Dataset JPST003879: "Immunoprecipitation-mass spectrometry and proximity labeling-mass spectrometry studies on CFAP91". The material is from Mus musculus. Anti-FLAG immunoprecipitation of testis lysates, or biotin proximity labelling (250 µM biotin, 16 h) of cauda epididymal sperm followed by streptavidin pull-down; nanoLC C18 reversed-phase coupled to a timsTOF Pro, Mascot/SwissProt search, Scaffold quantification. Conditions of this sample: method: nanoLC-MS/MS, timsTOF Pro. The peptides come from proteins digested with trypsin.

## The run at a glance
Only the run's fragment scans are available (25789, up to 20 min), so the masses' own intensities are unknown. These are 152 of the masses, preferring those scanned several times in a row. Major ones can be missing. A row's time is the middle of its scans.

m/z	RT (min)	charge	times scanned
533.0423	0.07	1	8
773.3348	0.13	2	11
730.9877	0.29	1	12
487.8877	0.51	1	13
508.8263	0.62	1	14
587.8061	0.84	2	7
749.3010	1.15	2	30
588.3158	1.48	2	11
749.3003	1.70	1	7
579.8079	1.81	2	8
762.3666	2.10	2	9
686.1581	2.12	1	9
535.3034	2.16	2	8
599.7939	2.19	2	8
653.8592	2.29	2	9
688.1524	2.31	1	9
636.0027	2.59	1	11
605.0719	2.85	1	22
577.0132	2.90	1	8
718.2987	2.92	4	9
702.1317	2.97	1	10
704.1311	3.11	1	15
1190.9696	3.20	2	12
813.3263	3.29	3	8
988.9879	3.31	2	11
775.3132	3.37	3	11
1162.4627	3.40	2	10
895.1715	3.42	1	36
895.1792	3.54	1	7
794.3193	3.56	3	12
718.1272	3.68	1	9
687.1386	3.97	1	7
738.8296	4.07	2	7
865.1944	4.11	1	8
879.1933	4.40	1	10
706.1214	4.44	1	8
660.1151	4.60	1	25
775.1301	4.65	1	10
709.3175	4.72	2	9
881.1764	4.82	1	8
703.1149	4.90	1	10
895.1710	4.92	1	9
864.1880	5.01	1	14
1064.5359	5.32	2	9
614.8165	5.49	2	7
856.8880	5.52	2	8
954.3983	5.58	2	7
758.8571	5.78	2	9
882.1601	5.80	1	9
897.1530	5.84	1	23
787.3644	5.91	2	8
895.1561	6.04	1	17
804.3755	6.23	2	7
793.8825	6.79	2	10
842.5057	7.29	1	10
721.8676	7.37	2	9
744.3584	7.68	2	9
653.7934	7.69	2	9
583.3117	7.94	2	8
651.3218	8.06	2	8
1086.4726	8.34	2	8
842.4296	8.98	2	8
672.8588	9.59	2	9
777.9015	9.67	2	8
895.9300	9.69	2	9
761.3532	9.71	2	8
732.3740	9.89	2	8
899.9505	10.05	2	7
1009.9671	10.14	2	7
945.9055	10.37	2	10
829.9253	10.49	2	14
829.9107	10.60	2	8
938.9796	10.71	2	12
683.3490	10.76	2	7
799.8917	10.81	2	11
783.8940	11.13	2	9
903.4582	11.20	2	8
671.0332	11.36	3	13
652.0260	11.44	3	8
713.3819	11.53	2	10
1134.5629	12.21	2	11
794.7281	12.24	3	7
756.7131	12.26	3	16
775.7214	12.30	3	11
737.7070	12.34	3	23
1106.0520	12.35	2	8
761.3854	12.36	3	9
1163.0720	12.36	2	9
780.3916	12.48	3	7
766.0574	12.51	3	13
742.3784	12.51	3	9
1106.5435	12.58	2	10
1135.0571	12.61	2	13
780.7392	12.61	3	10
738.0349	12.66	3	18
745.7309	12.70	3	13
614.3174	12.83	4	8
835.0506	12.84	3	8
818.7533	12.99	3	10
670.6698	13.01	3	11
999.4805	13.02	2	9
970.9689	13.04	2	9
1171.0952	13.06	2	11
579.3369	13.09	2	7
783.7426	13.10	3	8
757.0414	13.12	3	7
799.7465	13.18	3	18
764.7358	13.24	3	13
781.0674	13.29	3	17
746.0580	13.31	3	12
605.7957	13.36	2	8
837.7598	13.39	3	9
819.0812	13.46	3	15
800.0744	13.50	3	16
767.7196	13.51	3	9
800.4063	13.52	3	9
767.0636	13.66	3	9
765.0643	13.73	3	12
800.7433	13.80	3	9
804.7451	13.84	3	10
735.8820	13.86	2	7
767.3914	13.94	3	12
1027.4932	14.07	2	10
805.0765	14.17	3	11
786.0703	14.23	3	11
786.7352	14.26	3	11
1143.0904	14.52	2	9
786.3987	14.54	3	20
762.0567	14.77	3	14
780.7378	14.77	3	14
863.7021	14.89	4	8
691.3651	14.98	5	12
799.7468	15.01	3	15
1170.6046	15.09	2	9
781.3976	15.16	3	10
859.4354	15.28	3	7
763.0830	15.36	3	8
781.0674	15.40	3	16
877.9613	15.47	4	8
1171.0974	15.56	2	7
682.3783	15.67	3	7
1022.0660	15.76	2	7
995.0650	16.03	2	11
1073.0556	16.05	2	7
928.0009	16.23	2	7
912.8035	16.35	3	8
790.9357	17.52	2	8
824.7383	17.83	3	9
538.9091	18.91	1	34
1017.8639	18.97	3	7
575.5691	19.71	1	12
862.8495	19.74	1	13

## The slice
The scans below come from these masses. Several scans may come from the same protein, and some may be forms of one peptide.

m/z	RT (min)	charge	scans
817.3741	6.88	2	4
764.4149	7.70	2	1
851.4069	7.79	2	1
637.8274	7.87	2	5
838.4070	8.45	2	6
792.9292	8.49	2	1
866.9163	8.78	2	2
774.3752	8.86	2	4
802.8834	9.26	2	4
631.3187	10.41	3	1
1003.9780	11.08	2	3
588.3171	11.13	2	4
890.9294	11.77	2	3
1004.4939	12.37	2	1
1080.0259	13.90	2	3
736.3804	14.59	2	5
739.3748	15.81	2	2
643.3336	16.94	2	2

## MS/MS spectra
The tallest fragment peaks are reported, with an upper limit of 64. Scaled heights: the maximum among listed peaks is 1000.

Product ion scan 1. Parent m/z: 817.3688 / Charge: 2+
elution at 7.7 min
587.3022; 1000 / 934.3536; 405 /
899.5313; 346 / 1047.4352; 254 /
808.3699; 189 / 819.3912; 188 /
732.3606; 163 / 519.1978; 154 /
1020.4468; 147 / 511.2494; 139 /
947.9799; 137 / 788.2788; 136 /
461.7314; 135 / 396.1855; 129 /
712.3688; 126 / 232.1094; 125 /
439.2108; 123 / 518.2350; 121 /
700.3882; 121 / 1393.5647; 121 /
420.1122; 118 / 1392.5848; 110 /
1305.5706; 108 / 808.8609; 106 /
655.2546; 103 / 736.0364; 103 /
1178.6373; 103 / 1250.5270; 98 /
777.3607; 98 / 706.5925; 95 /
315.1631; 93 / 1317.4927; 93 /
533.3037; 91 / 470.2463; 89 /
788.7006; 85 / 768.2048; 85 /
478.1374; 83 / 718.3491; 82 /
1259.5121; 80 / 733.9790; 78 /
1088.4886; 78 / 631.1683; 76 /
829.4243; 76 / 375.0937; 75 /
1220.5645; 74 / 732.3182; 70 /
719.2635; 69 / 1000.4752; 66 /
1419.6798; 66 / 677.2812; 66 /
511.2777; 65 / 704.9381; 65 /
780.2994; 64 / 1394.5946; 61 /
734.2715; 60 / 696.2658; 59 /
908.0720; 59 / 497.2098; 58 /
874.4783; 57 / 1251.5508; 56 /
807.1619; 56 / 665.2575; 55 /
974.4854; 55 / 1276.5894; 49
Interpreted peaks:
| m/z | ion |
|---|---|
| 587.3022 | y(5) |
| 700.3882 | y(6) |
| 829.4243 | y(7) |
| 1305.5706 | y(12) |
| 1392.5848 | y(13) |
| 732.3182 | y(14) 2+ |
| 934.3536 | b(9) |
| 1047.4352 | b(10) |
| 1259.5121 | b(12) |
| 808.3699 | precursor-H2O 2+ |
| 808.8609 | precursor-NH3 2+ |
Suggested sequence: (+57.02)-LASGC(+57.02)DGSEIPDEVK
Estimated probability: 90%

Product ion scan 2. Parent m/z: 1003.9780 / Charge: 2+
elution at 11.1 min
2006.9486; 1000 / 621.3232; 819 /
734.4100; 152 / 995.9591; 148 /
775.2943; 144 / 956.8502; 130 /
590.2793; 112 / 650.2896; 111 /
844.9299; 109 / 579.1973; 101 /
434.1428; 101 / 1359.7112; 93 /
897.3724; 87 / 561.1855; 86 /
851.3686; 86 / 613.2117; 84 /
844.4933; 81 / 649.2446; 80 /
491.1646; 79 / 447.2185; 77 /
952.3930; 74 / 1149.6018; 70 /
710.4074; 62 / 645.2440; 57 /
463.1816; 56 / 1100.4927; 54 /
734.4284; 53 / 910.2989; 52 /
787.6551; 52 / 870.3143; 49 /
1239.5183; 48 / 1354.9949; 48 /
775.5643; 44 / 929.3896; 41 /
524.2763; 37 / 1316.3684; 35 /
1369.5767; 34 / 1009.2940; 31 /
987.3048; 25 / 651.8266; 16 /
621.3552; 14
Interpreted peaks:
| m/z | ion |
|---|---|
| 524.2763 | y(4) |
| 621.3232 | y(5) |
| 734.4100 | y(6) |
| 844.9299 | y(16) 2+ |
| 649.2446 | b(8) |
Suggested sequence: SSGSDGSAPINNSVIPVDYK
Estimated probability: 90%

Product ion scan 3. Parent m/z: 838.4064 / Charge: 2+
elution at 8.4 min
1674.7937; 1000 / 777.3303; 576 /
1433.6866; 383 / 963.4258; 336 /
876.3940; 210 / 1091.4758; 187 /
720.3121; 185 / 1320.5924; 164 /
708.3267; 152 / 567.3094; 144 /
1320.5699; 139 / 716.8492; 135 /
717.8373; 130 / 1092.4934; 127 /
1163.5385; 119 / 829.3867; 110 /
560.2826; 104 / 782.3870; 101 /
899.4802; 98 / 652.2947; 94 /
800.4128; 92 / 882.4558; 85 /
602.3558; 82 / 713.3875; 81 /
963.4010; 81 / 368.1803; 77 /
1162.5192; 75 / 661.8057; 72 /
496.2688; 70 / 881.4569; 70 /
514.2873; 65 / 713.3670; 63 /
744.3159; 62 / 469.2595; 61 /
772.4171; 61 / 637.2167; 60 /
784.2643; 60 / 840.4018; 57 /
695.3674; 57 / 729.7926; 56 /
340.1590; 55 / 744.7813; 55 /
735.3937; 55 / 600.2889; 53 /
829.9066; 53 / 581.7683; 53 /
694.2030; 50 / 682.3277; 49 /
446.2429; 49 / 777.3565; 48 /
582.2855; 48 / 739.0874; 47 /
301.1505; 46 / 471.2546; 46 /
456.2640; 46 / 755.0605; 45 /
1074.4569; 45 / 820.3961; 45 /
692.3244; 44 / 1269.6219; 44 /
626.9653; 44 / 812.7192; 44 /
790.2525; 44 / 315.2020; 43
Interpreted peaks:
| m/z | ion |
|---|---|
| 446.2429 | y(4) |
| 560.2826 | y(5) |
| 720.3121 | y(6) |
| 777.3303 | y(7) |
| 876.3940 | y(8) |
| 963.4258 | y(9) |
| 1091.4758 | y(10) |
| 1162.5192 | y(11) |
| 581.7683 | y(11) 2+ |
| 1320.5924 | y(13) |
| 1433.6866 | y(14) |
| 514.2873 | b(5) |
| 713.3875 | b(7) |
| 800.4128 | b(8) |
| 899.4802 | b(9) |
| 1074.4569 | y(10)-NH3 |
| 652.2947 | y(13)-NH3 2+ |
| 708.3267 | y(14)-H2O 2+ |
| 496.2688 | b(5)-H2O |
| 567.3094 | b(6)-H2O |
| 695.3674 | b(7)-H2O |
| 881.4569 | b(9)-H2O |
| 882.4558 | b(9)-NH3 |
| 772.4171 | a(8) |
| 829.3867 | precursor-H2O 2+ |
| 829.9066 | precursor-NH3 2+ |
| 301.1505 | int(TAQ) |
Suggested sequence: EILGTAQSVGC(+57.02)NVDGR
Estimated probability: 99%

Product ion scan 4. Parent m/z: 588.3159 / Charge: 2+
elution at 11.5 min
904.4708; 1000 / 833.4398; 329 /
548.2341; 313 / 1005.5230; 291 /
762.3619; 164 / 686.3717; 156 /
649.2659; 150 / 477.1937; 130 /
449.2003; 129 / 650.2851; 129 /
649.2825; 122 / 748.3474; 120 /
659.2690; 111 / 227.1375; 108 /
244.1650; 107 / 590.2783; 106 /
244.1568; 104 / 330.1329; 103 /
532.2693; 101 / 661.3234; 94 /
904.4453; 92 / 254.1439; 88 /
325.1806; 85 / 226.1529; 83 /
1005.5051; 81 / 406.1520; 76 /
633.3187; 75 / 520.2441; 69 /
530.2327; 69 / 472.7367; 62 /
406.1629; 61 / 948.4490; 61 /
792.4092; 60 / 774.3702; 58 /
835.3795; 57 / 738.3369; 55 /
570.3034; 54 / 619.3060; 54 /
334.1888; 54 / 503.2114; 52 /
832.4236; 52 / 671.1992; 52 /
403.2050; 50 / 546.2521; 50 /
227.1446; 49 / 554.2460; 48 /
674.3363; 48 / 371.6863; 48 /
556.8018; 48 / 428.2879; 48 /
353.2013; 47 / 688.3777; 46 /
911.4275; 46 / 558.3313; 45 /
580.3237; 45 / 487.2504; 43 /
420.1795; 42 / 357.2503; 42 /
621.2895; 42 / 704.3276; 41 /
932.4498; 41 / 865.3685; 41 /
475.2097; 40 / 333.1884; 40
Interpreted peaks:
| m/z | ion |
|---|---|
| 244.1650 | y(2) |
| 357.2503 | y(3) |
| 428.2879 | y(4) |
| 686.3717 | y(6) |
| 833.4398 | y(7) |
| 904.4708 | y(8) |
| 1005.5230 | y(9) |
| 619.3060 | b(5) |
| 748.3474 | b(6) |
| 226.1529 | y(2)-H2O |
| 227.1375 | y(2)-NH3 |
| 406.1629 | int(FEE) |
| 449.2003 | int(TAFE) |
| 477.1937 | int(AFEE) |
Suggested sequence: (+57.02)-LTAFEEAIPK
Estimated probability: 90%

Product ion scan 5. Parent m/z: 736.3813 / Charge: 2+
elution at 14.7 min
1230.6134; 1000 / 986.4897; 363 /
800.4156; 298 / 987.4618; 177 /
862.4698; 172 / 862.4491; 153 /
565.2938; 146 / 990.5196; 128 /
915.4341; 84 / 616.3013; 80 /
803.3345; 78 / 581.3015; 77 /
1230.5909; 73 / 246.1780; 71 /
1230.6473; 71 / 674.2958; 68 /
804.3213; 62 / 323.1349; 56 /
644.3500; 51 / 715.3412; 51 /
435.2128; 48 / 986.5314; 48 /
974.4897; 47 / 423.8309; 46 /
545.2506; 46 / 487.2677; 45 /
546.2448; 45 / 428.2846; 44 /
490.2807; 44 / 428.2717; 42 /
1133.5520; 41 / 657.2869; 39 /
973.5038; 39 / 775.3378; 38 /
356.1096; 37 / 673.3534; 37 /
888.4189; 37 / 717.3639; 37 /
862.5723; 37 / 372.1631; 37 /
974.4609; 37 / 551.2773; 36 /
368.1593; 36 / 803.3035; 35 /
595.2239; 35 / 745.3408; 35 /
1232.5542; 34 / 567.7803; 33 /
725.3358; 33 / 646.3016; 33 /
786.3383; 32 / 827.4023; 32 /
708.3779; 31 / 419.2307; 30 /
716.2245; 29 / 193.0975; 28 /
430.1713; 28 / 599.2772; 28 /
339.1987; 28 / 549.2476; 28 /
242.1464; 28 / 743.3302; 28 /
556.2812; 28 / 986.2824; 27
Interpreted peaks:
| m/z | ion |
|---|---|
| 428.2846 | y(4) |
| 800.4156 | y(7) |
| 986.4897 | y(8) |
| 1133.5520 | y(9) |
| 1230.6134 | y(10) |
| 242.1464 | b(2) |
| 339.1987 | b(3) |
| 915.4341 | b(7) |
| 430.1713 | int(WNE) |
| 545.2506 | int(PFWN) |
| 803.3345 | int(PFWNEE) |
Suggested sequence: (+57.02)-ALPFWNEEIAPK
Estimated probability: 70%

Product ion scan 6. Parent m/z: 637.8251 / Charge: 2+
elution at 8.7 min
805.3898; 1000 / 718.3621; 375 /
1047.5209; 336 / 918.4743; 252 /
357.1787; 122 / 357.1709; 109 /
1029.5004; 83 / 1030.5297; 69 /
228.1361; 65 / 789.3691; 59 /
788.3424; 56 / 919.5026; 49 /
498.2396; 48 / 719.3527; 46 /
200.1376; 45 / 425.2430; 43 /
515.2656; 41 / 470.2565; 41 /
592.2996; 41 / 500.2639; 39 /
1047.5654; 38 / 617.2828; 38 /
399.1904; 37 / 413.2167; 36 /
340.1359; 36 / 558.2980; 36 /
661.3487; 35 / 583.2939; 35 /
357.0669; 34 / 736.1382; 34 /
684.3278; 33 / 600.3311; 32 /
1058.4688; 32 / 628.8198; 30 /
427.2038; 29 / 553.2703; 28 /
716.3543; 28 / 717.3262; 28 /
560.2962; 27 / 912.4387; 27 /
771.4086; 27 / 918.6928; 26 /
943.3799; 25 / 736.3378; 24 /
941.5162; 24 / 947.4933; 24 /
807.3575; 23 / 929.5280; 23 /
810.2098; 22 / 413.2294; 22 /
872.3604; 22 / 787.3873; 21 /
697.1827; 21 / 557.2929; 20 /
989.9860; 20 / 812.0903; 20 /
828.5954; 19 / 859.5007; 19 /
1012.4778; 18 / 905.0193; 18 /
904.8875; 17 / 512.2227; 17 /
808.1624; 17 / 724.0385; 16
Interpreted peaks:
| m/z | ion |
|---|---|
| 413.2294 | y(3) |
| 560.2962 | y(4) |
| 661.3487 | y(5) |
| 718.3621 | y(6) |
| 805.3898 | y(7) |
| 918.4743 | y(8) |
| 1047.5209 | y(9) |
| 228.1361 | b(2) |
| 357.1787 | b(3) |
| 470.2565 | b(4) |
| 557.2929 | b(5) |
| 787.3873 | y(7)-H2O |
| 1029.5004 | y(9)-H2O |
| 515.2656 | y(9)-H2O 2+ |
| 200.1376 | a(2) |
| 628.8198 | precursor-H2O 2+ |
Suggested sequence: (+57.02)-GLEISGTFTHR
Estimated probability: 70%

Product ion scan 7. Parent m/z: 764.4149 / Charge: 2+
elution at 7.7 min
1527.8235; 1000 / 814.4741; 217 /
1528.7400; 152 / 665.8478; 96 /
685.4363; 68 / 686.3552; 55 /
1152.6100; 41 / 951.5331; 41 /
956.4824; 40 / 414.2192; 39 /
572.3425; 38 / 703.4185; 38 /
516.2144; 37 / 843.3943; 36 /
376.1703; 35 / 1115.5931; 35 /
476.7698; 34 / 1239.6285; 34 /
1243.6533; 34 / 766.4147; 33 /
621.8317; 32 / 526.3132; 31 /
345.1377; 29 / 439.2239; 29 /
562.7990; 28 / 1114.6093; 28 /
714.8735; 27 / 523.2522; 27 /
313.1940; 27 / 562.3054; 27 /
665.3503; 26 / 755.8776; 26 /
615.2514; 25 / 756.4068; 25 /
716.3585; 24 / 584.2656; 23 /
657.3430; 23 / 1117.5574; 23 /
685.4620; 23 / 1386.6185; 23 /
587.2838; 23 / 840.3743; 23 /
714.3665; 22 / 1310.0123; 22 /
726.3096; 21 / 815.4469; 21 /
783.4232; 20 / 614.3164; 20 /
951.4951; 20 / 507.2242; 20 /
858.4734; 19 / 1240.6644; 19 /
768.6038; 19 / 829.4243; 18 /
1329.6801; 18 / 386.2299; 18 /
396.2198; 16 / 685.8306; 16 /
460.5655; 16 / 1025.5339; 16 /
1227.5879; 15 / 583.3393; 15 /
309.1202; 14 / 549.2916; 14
Interpreted peaks:
| m/z | ion |
|---|---|
| 572.3425 | y(5) |
| 685.4363 | y(6) |
| 814.4741 | y(7) |
| 951.5331 | y(8) |
| 1114.6093 | y(9) |
| 621.8317 | y(10) 2+ |
| 1329.6801 | y(11) |
| 665.3503 | y(11) 2+ |
| 714.8735 | y(12) 2+ |
| 714.3665 | b(6) |
| 843.3943 | b(7) |
| 956.4824 | b(8) |
| 549.2916 | y(9)-NH3 2+ |
| 396.2198 | b(4)-H2O |
| 686.3552 | a(6) |
| 1527.8235 | precursor |
Suggested sequence: VVSQYHELVVQAR
Estimated probability: 99%

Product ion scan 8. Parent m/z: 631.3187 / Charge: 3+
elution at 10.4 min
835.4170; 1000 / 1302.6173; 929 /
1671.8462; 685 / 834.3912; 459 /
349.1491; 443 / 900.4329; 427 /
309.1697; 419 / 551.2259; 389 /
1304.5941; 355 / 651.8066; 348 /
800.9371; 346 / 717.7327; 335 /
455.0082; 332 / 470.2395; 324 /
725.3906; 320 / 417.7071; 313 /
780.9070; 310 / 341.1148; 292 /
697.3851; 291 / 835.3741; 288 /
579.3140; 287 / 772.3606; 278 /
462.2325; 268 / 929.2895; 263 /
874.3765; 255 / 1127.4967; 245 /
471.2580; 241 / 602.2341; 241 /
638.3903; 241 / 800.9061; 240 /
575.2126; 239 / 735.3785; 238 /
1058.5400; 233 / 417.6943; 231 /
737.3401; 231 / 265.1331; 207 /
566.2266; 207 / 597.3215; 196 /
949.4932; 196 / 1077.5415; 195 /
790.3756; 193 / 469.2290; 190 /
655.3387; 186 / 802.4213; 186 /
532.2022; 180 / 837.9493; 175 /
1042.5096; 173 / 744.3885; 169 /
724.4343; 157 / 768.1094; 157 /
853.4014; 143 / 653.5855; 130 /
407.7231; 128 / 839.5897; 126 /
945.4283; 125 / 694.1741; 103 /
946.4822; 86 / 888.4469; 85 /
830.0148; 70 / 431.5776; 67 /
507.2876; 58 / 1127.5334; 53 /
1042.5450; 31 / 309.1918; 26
Interpreted peaks:
| m/z | ion |
|---|---|
| 737.3401 | y(6) |
| 834.3912 | y(7) |
| 417.7071 | y(7) 2+ |
| 1302.6173 | y(11) |
| 651.8066 | y(11) 2+ |
| 800.9061 | y(14) 2+ |
| 1671.8462 | y(15) |
| 349.1491 | b(3) |
| 462.2325 | b(4) |
| 1058.5400 | b(9) |
Suggested sequence: (+57.02)-YAGLKPEELPTC(+57.02)ESLK
Estimated probability: 40%

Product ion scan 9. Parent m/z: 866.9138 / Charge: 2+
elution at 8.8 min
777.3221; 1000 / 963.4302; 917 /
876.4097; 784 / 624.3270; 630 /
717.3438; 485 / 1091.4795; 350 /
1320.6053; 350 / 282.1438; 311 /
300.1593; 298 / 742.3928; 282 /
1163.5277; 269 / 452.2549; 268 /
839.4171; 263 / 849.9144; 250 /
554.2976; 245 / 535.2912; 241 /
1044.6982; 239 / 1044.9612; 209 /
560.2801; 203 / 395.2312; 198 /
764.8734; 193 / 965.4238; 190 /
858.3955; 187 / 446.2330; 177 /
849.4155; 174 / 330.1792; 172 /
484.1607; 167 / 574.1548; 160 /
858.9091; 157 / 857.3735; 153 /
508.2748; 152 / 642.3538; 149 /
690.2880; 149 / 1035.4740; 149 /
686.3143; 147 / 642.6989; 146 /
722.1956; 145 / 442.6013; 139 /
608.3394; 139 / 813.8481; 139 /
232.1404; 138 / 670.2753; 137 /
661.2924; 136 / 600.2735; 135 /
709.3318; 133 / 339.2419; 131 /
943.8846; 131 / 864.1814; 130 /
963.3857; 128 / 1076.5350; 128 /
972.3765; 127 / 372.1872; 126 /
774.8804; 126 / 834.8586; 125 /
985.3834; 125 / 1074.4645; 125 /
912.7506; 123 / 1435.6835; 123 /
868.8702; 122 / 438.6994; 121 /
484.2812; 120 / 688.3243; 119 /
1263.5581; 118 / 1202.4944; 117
Interpreted peaks:
| m/z | ion |
|---|---|
| 232.1404 | y(2) |
| 446.2330 | y(4) |
| 560.2801 | y(5) |
| 777.3221 | y(7) |
| 876.4097 | y(8) |
| 438.6994 | y(8) 2+ |
| 963.4302 | y(9) |
| 1091.4795 | y(10) |
| 1263.5581 | y(12) |
| 1320.6053 | y(13) |
| 717.3438 | y(14) 2+ |
| 300.1593 | b(2) |
| 642.3538 | b(6) |
| 1074.4645 | y(10)-NH3 |
| 764.8734 | y(15)-H2O 2+ |
| 282.1438 | b(2)-H2O |
| 395.2312 | b(3)-H2O |
| 452.2549 | b(4)-H2O |
| 624.3270 | b(6)-H2O |
| 839.4171 | b(8)-H2O |
| 858.3955 | precursor-NH3 2+ |
| 372.1872 | int(QSVG) |
Suggested sequence: (+57.02)-EILGTAQSVGC(+57.02)NVDGR
Estimated probability: 35%
Also possible: E(+57.02)ILGTAQSVGC(+57.02)NVDGR [25%]
The peaks do not settle the modification site.

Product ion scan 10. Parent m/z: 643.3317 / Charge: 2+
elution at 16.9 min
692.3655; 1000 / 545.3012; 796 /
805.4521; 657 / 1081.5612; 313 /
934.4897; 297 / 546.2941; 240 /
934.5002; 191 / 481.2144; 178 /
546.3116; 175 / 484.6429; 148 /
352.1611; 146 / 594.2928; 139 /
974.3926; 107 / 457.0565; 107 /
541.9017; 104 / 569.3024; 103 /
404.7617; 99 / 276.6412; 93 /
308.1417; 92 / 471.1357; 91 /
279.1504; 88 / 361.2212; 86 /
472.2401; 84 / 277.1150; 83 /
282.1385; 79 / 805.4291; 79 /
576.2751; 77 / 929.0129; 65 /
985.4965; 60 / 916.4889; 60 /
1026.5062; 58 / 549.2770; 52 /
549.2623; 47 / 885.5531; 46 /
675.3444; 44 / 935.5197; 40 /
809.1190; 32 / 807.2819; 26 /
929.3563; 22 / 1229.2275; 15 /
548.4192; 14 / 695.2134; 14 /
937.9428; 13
Interpreted peaks:
| m/z | ion |
|---|---|
| 361.2212 | y(3) |
| 545.3012 | y(5) |
| 692.3655 | y(6) |
| 805.4521 | y(7) |
| 934.5002 | y(8) |
| 1081.5612 | y(9) |
| 352.1611 | b(3) |
| 481.2144 | b(4) |
| 594.2928 | b(5) |
| 675.3444 | y(6)-NH3 |
| 916.4889 | y(8)-H2O |
| 576.2751 | b(5)-H2O |
| 277.1150 | int(FE) |
Suggested sequence: GFFELFPSVSR
Estimated probability: 99%

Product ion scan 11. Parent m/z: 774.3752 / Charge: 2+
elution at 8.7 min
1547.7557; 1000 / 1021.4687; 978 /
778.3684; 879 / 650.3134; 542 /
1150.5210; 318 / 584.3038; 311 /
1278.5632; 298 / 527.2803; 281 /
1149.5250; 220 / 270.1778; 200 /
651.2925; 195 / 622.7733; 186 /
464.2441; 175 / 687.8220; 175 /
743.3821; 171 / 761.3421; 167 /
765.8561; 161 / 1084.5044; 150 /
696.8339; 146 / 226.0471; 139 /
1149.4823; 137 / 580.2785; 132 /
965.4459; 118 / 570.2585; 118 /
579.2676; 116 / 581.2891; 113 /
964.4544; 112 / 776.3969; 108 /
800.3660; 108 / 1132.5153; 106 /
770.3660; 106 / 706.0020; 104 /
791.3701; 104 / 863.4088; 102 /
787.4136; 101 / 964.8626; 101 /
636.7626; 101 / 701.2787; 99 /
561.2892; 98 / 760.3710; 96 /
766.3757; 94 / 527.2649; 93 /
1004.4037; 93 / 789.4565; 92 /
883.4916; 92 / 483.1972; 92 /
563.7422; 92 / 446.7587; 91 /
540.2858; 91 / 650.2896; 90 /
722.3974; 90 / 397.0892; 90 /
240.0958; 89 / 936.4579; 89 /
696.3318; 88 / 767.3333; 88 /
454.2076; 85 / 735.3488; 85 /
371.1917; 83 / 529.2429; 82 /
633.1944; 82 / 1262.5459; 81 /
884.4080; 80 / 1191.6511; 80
Interpreted peaks:
| m/z | ion |
|---|---|
| 464.2441 | y(4) |
| 579.2676 | y(5) |
| 650.3134 | y(6) |
| 778.3684 | y(7) |
| 964.4544 | y(8) |
| 1021.4687 | y(9) |
| 1149.5250 | y(10) |
| 1278.5632 | y(11) |
| 696.3318 | y(12) 2+ |
| 270.1778 | b(3) |
| 527.2803 | b(5) |
| 584.3038 | b(6) |
| 1084.5044 | b(10) |
| 760.3710 | y(7)-H2O |
| 761.3421 | y(7)-NH3 |
| 1132.5153 | y(10)-NH3 |
| 687.8220 | y(12)-NH3 2+ |
| 765.8561 | precursor-NH3 2+ |
| 371.1917 | int(LEQ) |
| 696.8339 | y(12) 2+ isotope |
Suggested sequence: GVLEQGWQADSTTR
Estimated probability: 99%

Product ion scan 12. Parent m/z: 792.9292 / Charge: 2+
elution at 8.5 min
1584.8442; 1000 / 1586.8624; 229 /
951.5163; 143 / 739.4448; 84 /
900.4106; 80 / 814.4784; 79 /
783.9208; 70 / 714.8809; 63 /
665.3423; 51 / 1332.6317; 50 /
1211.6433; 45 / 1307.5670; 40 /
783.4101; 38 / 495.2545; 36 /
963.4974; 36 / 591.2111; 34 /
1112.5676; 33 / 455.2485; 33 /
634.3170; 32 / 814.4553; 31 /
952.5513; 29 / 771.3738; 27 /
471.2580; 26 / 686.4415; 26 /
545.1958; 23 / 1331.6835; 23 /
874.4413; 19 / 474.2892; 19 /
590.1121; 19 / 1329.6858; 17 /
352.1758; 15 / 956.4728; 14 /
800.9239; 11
Relative to scan 7, this peptide measures about 57.03 Da heavier. The peaks in common include that scan's y(7), y(11), y(11) 2+ and y(12) 2+. Shifted by that mass: that scan's b(7) to 900.4106.
Interpreted peaks:
| m/z | ion |
|---|---|
| 814.4784 | y(7) |
| 1329.6858 | y(11) |
| 665.3423 | y(11) 2+ |
| 714.8809 | y(12) 2+ |
| 471.2580 | b(4) |
| 634.3170 | b(5) |
| 771.3738 | b(6) |
| 900.4106 | b(7) |
| 1112.5676 | b(9) |
| 1211.6433 | b(10) |
| 783.9208 | precursor-H2O 2+ |
| 1584.8442 | precursor |
Suggested sequence: (+57.02)-VVSQYHELVVQAR
Estimated probability: 85%

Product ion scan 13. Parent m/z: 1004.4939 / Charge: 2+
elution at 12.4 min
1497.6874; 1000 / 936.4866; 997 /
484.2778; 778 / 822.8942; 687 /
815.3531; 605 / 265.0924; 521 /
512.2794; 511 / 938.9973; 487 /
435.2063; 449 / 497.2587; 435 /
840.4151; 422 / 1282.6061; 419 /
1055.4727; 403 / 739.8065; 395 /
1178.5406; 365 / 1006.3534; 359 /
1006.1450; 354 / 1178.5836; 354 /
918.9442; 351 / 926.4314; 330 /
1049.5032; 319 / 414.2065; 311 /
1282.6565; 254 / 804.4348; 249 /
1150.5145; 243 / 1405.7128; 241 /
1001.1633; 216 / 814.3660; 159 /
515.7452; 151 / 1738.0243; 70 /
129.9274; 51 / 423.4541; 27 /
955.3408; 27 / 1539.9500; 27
Interpreted peaks:
| m/z | ion |
|---|---|
| 435.2063 | y(3) |
| 926.4314 | y(7) |
| 1055.4727 | y(8) |
| 1282.6061 | y(10) |
| 918.9442 | y(15) 2+ |
| 512.2794 | b(5) |
| 840.4151 | b(8) |
| 936.4866 | b(9)-NH3 |
| 1178.5836 | b(11)-NH3 |
Suggested sequence: NGQLVVDNLEINTYQC(+57.02)K
Estimated probability: 90%

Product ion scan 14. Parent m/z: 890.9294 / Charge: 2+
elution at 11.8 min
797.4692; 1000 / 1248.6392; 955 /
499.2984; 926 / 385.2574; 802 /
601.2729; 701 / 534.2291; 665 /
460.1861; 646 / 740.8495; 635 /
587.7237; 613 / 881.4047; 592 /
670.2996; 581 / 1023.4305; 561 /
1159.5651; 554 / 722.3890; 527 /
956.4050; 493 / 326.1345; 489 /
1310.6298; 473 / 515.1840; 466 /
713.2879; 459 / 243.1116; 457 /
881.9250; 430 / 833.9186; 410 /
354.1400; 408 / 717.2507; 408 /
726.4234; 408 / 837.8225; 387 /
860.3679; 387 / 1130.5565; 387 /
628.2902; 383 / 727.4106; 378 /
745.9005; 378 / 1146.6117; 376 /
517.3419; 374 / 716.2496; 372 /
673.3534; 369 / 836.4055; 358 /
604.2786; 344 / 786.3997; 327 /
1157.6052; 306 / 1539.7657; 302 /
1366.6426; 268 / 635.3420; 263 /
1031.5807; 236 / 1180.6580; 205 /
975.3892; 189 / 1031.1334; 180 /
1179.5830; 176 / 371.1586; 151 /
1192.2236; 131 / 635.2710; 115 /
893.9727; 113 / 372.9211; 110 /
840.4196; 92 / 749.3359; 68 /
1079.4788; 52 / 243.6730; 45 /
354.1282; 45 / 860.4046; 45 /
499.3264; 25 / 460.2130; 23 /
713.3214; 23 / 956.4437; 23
Interpreted peaks:
| m/z | ion |
|---|---|
| 385.2574 | y(3) |
| 499.2984 | y(4) |
| 726.4234 | y(6) |
| 797.4692 | y(7) |
| 1031.5807 | y(9) |
| 1146.6117 | y(10) |
| 833.9186 | y(14) 2+ |
| 243.1116 | b(2) |
| 534.2291 | b(4) |
| 635.2710 | b(5) |
| 354.1400 | b(3)-NH3 |
| 881.9250 | precursor-H2O 2+ |
Suggested sequence: (+57.02)-GQQYTDSFAQVNPLR
Estimated probability: 90%

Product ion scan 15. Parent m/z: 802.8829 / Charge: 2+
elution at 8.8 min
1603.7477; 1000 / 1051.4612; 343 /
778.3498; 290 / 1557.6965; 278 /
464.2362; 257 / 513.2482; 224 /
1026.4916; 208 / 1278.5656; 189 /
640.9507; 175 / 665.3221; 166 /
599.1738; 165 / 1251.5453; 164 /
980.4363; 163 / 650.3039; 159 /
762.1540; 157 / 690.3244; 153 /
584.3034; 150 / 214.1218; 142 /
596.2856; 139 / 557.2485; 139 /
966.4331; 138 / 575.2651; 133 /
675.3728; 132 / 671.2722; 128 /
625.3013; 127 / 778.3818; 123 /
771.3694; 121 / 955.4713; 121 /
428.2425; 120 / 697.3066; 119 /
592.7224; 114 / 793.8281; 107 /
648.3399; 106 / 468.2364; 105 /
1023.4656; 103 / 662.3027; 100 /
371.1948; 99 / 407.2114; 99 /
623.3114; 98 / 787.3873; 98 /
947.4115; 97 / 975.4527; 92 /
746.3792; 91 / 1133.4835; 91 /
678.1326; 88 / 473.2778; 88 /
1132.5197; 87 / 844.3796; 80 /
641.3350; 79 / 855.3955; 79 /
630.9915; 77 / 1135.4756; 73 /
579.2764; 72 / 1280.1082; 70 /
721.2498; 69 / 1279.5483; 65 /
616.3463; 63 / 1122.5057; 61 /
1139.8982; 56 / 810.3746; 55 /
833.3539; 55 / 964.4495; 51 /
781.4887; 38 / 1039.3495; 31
Against scan 11, this peptide measures about 57.02 Da heavier. Shared peaks include scan 11's y(5), y(6), y(7), y(8) and y(11). Moved by the same mass: scan 11's b(5) to 584.3034.
Interpreted peaks:
| m/z | ion |
|---|---|
| 579.2764 | y(5) |
| 650.3039 | y(6) |
| 778.3818 | y(7) |
| 964.4495 | y(8) |
| 575.2651 | y(10) 2+ |
| 1278.5656 | y(11) |
| 214.1218 | b(2) |
| 584.3034 | b(5) |
| 641.3350 | b(6) |
| 955.4713 | b(8) |
| 1026.4916 | b(9) |
| 947.4115 | y(8)-NH3 |
| 1132.5197 | y(10)-NH3 |
| 623.3114 | b(6)-H2O |
| 810.3746 | b(7)-NH3 |
| 371.1948 | int(LEQ) |
Suggested sequence: (+57.02)-GVLEQGWQADSTTR
Estimated probability: 70%

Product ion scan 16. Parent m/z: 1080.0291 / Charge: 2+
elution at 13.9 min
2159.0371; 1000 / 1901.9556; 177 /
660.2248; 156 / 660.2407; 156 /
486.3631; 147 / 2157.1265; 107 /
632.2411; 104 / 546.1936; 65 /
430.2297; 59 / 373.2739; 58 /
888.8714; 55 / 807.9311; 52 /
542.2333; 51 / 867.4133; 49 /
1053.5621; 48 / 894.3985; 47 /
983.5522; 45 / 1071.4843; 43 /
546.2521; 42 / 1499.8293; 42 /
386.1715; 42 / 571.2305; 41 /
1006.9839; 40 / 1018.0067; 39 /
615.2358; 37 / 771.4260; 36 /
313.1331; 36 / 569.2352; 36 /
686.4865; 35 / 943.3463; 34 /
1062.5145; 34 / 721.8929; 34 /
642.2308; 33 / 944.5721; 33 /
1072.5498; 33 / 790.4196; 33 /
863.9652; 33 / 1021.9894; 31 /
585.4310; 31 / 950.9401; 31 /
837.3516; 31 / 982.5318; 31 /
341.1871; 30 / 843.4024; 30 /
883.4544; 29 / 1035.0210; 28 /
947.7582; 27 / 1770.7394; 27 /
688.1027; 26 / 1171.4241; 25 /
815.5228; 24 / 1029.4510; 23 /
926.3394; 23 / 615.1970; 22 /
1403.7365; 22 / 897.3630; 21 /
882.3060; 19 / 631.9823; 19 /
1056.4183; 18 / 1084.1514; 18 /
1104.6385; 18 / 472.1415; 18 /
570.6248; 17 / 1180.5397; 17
Interpreted peaks:
| m/z | ion |
|---|---|
| 373.2739 | y(3) |
| 486.3631 | y(4) |
| 585.4310 | y(5) |
| 686.4865 | y(6) |
| 815.5228 | y(7) |
| 1499.8293 | y(13) |
| 1901.9556 | y(16) |
| 386.1715 | b(3) |
| 546.1936 | b(4) |
| 660.2407 | b(5) |
| 943.3463 | b(8) |
| 1006.9839 | y(17)-H2O 2+ |
| 642.2308 | b(5)-H2O |
| 926.3394 | b(8)-NH3 |
| 632.2411 | a(5) |
| 2159.0371 | precursor |
Suggested sequence: (+57.02)-AEQC(+57.02)NPGELC(+57.02)QETVLLIK
Estimated probability: 70%

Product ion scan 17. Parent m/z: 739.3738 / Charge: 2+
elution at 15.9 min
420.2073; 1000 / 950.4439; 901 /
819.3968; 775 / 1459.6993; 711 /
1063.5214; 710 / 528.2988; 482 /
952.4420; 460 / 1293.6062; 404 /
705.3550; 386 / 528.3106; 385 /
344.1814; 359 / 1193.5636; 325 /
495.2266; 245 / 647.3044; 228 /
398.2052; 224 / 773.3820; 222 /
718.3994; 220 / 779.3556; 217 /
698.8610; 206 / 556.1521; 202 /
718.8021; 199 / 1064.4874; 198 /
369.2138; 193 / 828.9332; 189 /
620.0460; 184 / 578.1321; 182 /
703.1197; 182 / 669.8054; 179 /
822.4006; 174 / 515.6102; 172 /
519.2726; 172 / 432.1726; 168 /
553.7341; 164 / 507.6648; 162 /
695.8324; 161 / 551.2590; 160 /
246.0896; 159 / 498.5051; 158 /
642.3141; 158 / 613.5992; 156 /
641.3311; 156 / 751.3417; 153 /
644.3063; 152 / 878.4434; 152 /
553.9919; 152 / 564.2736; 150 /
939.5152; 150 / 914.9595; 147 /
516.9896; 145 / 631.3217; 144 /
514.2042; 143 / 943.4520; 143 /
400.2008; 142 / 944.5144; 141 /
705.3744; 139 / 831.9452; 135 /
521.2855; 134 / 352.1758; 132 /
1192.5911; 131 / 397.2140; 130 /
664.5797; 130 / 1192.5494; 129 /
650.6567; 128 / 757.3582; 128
Interpreted peaks:
| m/z | ion |
|---|---|
| 420.2073 | y(4) |
| 519.2726 | y(5) |
| 705.3550 | y(6) |
| 819.3968 | y(7) |
| 950.4439 | y(8) |
| 1063.5214 | y(9) |
| 1192.5494 | y(10) |
| 1293.6062 | y(11) |
| 647.3044 | y(11) 2+ |
| 528.2988 | b(5) |
| 773.3820 | b(7) |
| 344.1814 | y(6)-H2O 2+ |
| 397.2140 | b(4)-H2O |
| 641.3311 | b(6)-H2O |
Suggested sequence: ALTELMNWVSEGK
Estimated probability: 99%

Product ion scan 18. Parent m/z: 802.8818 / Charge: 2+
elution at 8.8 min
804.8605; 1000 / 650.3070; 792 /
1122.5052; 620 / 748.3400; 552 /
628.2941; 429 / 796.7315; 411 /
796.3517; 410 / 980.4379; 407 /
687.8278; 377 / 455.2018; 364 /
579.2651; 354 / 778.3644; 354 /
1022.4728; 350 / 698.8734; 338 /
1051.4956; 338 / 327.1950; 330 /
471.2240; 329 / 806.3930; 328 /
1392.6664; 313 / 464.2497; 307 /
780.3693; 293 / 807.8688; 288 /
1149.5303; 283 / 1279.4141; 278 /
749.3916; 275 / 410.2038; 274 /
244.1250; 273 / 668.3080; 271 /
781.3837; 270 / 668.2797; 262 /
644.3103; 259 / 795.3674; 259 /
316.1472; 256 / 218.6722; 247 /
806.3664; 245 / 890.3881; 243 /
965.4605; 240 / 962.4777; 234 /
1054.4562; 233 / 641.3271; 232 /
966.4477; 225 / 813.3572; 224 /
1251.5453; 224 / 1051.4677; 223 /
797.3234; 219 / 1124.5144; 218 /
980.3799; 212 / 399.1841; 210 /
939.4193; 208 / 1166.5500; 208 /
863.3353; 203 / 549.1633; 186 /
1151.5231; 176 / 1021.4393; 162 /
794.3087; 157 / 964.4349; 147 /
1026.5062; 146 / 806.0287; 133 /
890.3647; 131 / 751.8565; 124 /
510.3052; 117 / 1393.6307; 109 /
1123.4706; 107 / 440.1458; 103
Relative to scan 11, the neutral mass is about 57.01 Da heavier. Recurring here: scan 11's y(4), y(5), y(6), y(7), y(8) and y(10). Moved by the same mass: that scan's b(6) to 641.3271.
Interpreted peaks:
| m/z | ion |
|---|---|
| 464.2497 | y(4) |
| 579.2651 | y(5) |
| 650.3070 | y(6) |
| 778.3644 | y(7) |
| 964.4349 | y(8) |
| 1149.5303 | y(10) |
| 641.3271 | b(6) |
| 1026.5062 | b(9) |
| 687.8278 | y(12)-NH3 2+ |
| 1124.5144 | b(10)-NH3 |
Suggested sequence: (+57.02)-GVLEQGWQADSTTR
Estimated probability: 55%
Also possible: GVLE(+57.02)QGWQADSTTR [35%]
The peaks do not settle the modification site.

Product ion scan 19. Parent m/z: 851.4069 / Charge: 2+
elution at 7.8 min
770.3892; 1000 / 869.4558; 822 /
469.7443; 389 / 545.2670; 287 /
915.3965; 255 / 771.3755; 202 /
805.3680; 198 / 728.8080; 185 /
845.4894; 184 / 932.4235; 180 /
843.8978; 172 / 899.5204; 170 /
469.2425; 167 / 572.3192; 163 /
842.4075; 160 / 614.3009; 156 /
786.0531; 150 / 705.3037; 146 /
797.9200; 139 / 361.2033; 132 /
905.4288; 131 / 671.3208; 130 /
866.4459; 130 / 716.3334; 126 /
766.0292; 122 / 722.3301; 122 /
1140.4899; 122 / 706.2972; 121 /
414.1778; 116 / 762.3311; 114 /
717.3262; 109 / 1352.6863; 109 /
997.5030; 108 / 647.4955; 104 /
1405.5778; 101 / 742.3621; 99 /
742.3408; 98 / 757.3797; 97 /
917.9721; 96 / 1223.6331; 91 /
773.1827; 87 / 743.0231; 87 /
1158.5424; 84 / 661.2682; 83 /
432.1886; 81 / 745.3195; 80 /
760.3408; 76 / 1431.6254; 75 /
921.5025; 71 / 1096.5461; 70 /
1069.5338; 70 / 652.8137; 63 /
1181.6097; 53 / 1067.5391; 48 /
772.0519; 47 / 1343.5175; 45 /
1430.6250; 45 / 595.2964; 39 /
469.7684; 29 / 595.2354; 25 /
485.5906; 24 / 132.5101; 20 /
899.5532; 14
Interpreted peaks:
| m/z | ion |
|---|---|
| 770.3892 | y(7) |
| 869.4558 | y(8) |
| 997.5030 | y(9) |
| 432.1886 | b(3) |
| 545.2670 | b(4) |
| 705.3037 | b(5) |
| 932.4235 | b(7) |
| 414.1778 | b(3)-H2O |
| 915.3965 | b(7)-NH3 |
| 1140.4899 | b(9)-NH3 |
| 842.4075 | precursor-H2O 2+ |
Suggested sequence: (+57.02)-ITC(+57.02)LC(+57.02)QVPQNAANR
Estimated probability: 40%

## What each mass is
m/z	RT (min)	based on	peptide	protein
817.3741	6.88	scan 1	(+57.02)-LASGC(+57.02)DGSEIPDEVK	Stk39
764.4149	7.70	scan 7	VVSQYHELVVQAR	Immt
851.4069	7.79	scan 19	(+57.02)-ITC(+57.02)LC(+57.02)QVPQNAANR (only a guess)	Aars1, if the peptide is right
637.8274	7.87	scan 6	(+57.02)-GLEISGTFTHR (uncertain)	Ap2b1, if the peptide is right
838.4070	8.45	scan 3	EILGTAQSVGC(+57.02)NVDGR	Rpl12
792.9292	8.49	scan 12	(+57.02)-VVSQYHELVVQAR	Immt
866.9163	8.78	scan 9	(+57.02)-EILGTAQSVGC(+57.02)NVDGR (only a guess)	Rpl12, if the peptide is right
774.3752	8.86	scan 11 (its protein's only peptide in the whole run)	GVLEQGWQADSTTR	Cops8 (rests on one peptide)
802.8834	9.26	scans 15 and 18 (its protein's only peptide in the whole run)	(+57.02)-GVLEQGWQADSTTR (uncertain)	Cops8, if the peptide is right (rests on one peptide)
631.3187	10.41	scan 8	(+57.02)-YAGLKPEELPTC(+57.02)ESLK (only a guess)	Pgam2, if the peptide is right
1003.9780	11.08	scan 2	SSGSDGSAPINNSVIPVDYK	Pde1c
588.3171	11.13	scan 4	(+57.02)-LTAFEEAIPK	Dnpep
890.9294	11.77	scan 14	(+57.02)-GQQYTDSFAQVNPLR	glutathione transferase (G3UYJ7)
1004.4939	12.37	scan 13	NGQLVVDNLEINTYQC(+57.02)K	Gapdhs
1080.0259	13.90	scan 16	(+57.02)-AEQC(+57.02)NPGELC(+57.02)QETVLLIK (uncertain)	Tex101, if the peptide is right
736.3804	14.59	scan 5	(+57.02)-ALPFWNEEIAPK (uncertain)	Pgam2, if the peptide is right
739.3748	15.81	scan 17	ALTELMNWVSEGK	Ptgr1
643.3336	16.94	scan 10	GFFELFPSVSR	Dnpep

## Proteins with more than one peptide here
- Scans 4 and 10: 2 peptides of Aspartyl aminopeptidase (Dnpep, Q9Z2W0). These scans cover residues 328-337 and 458-468 of its 473 residues.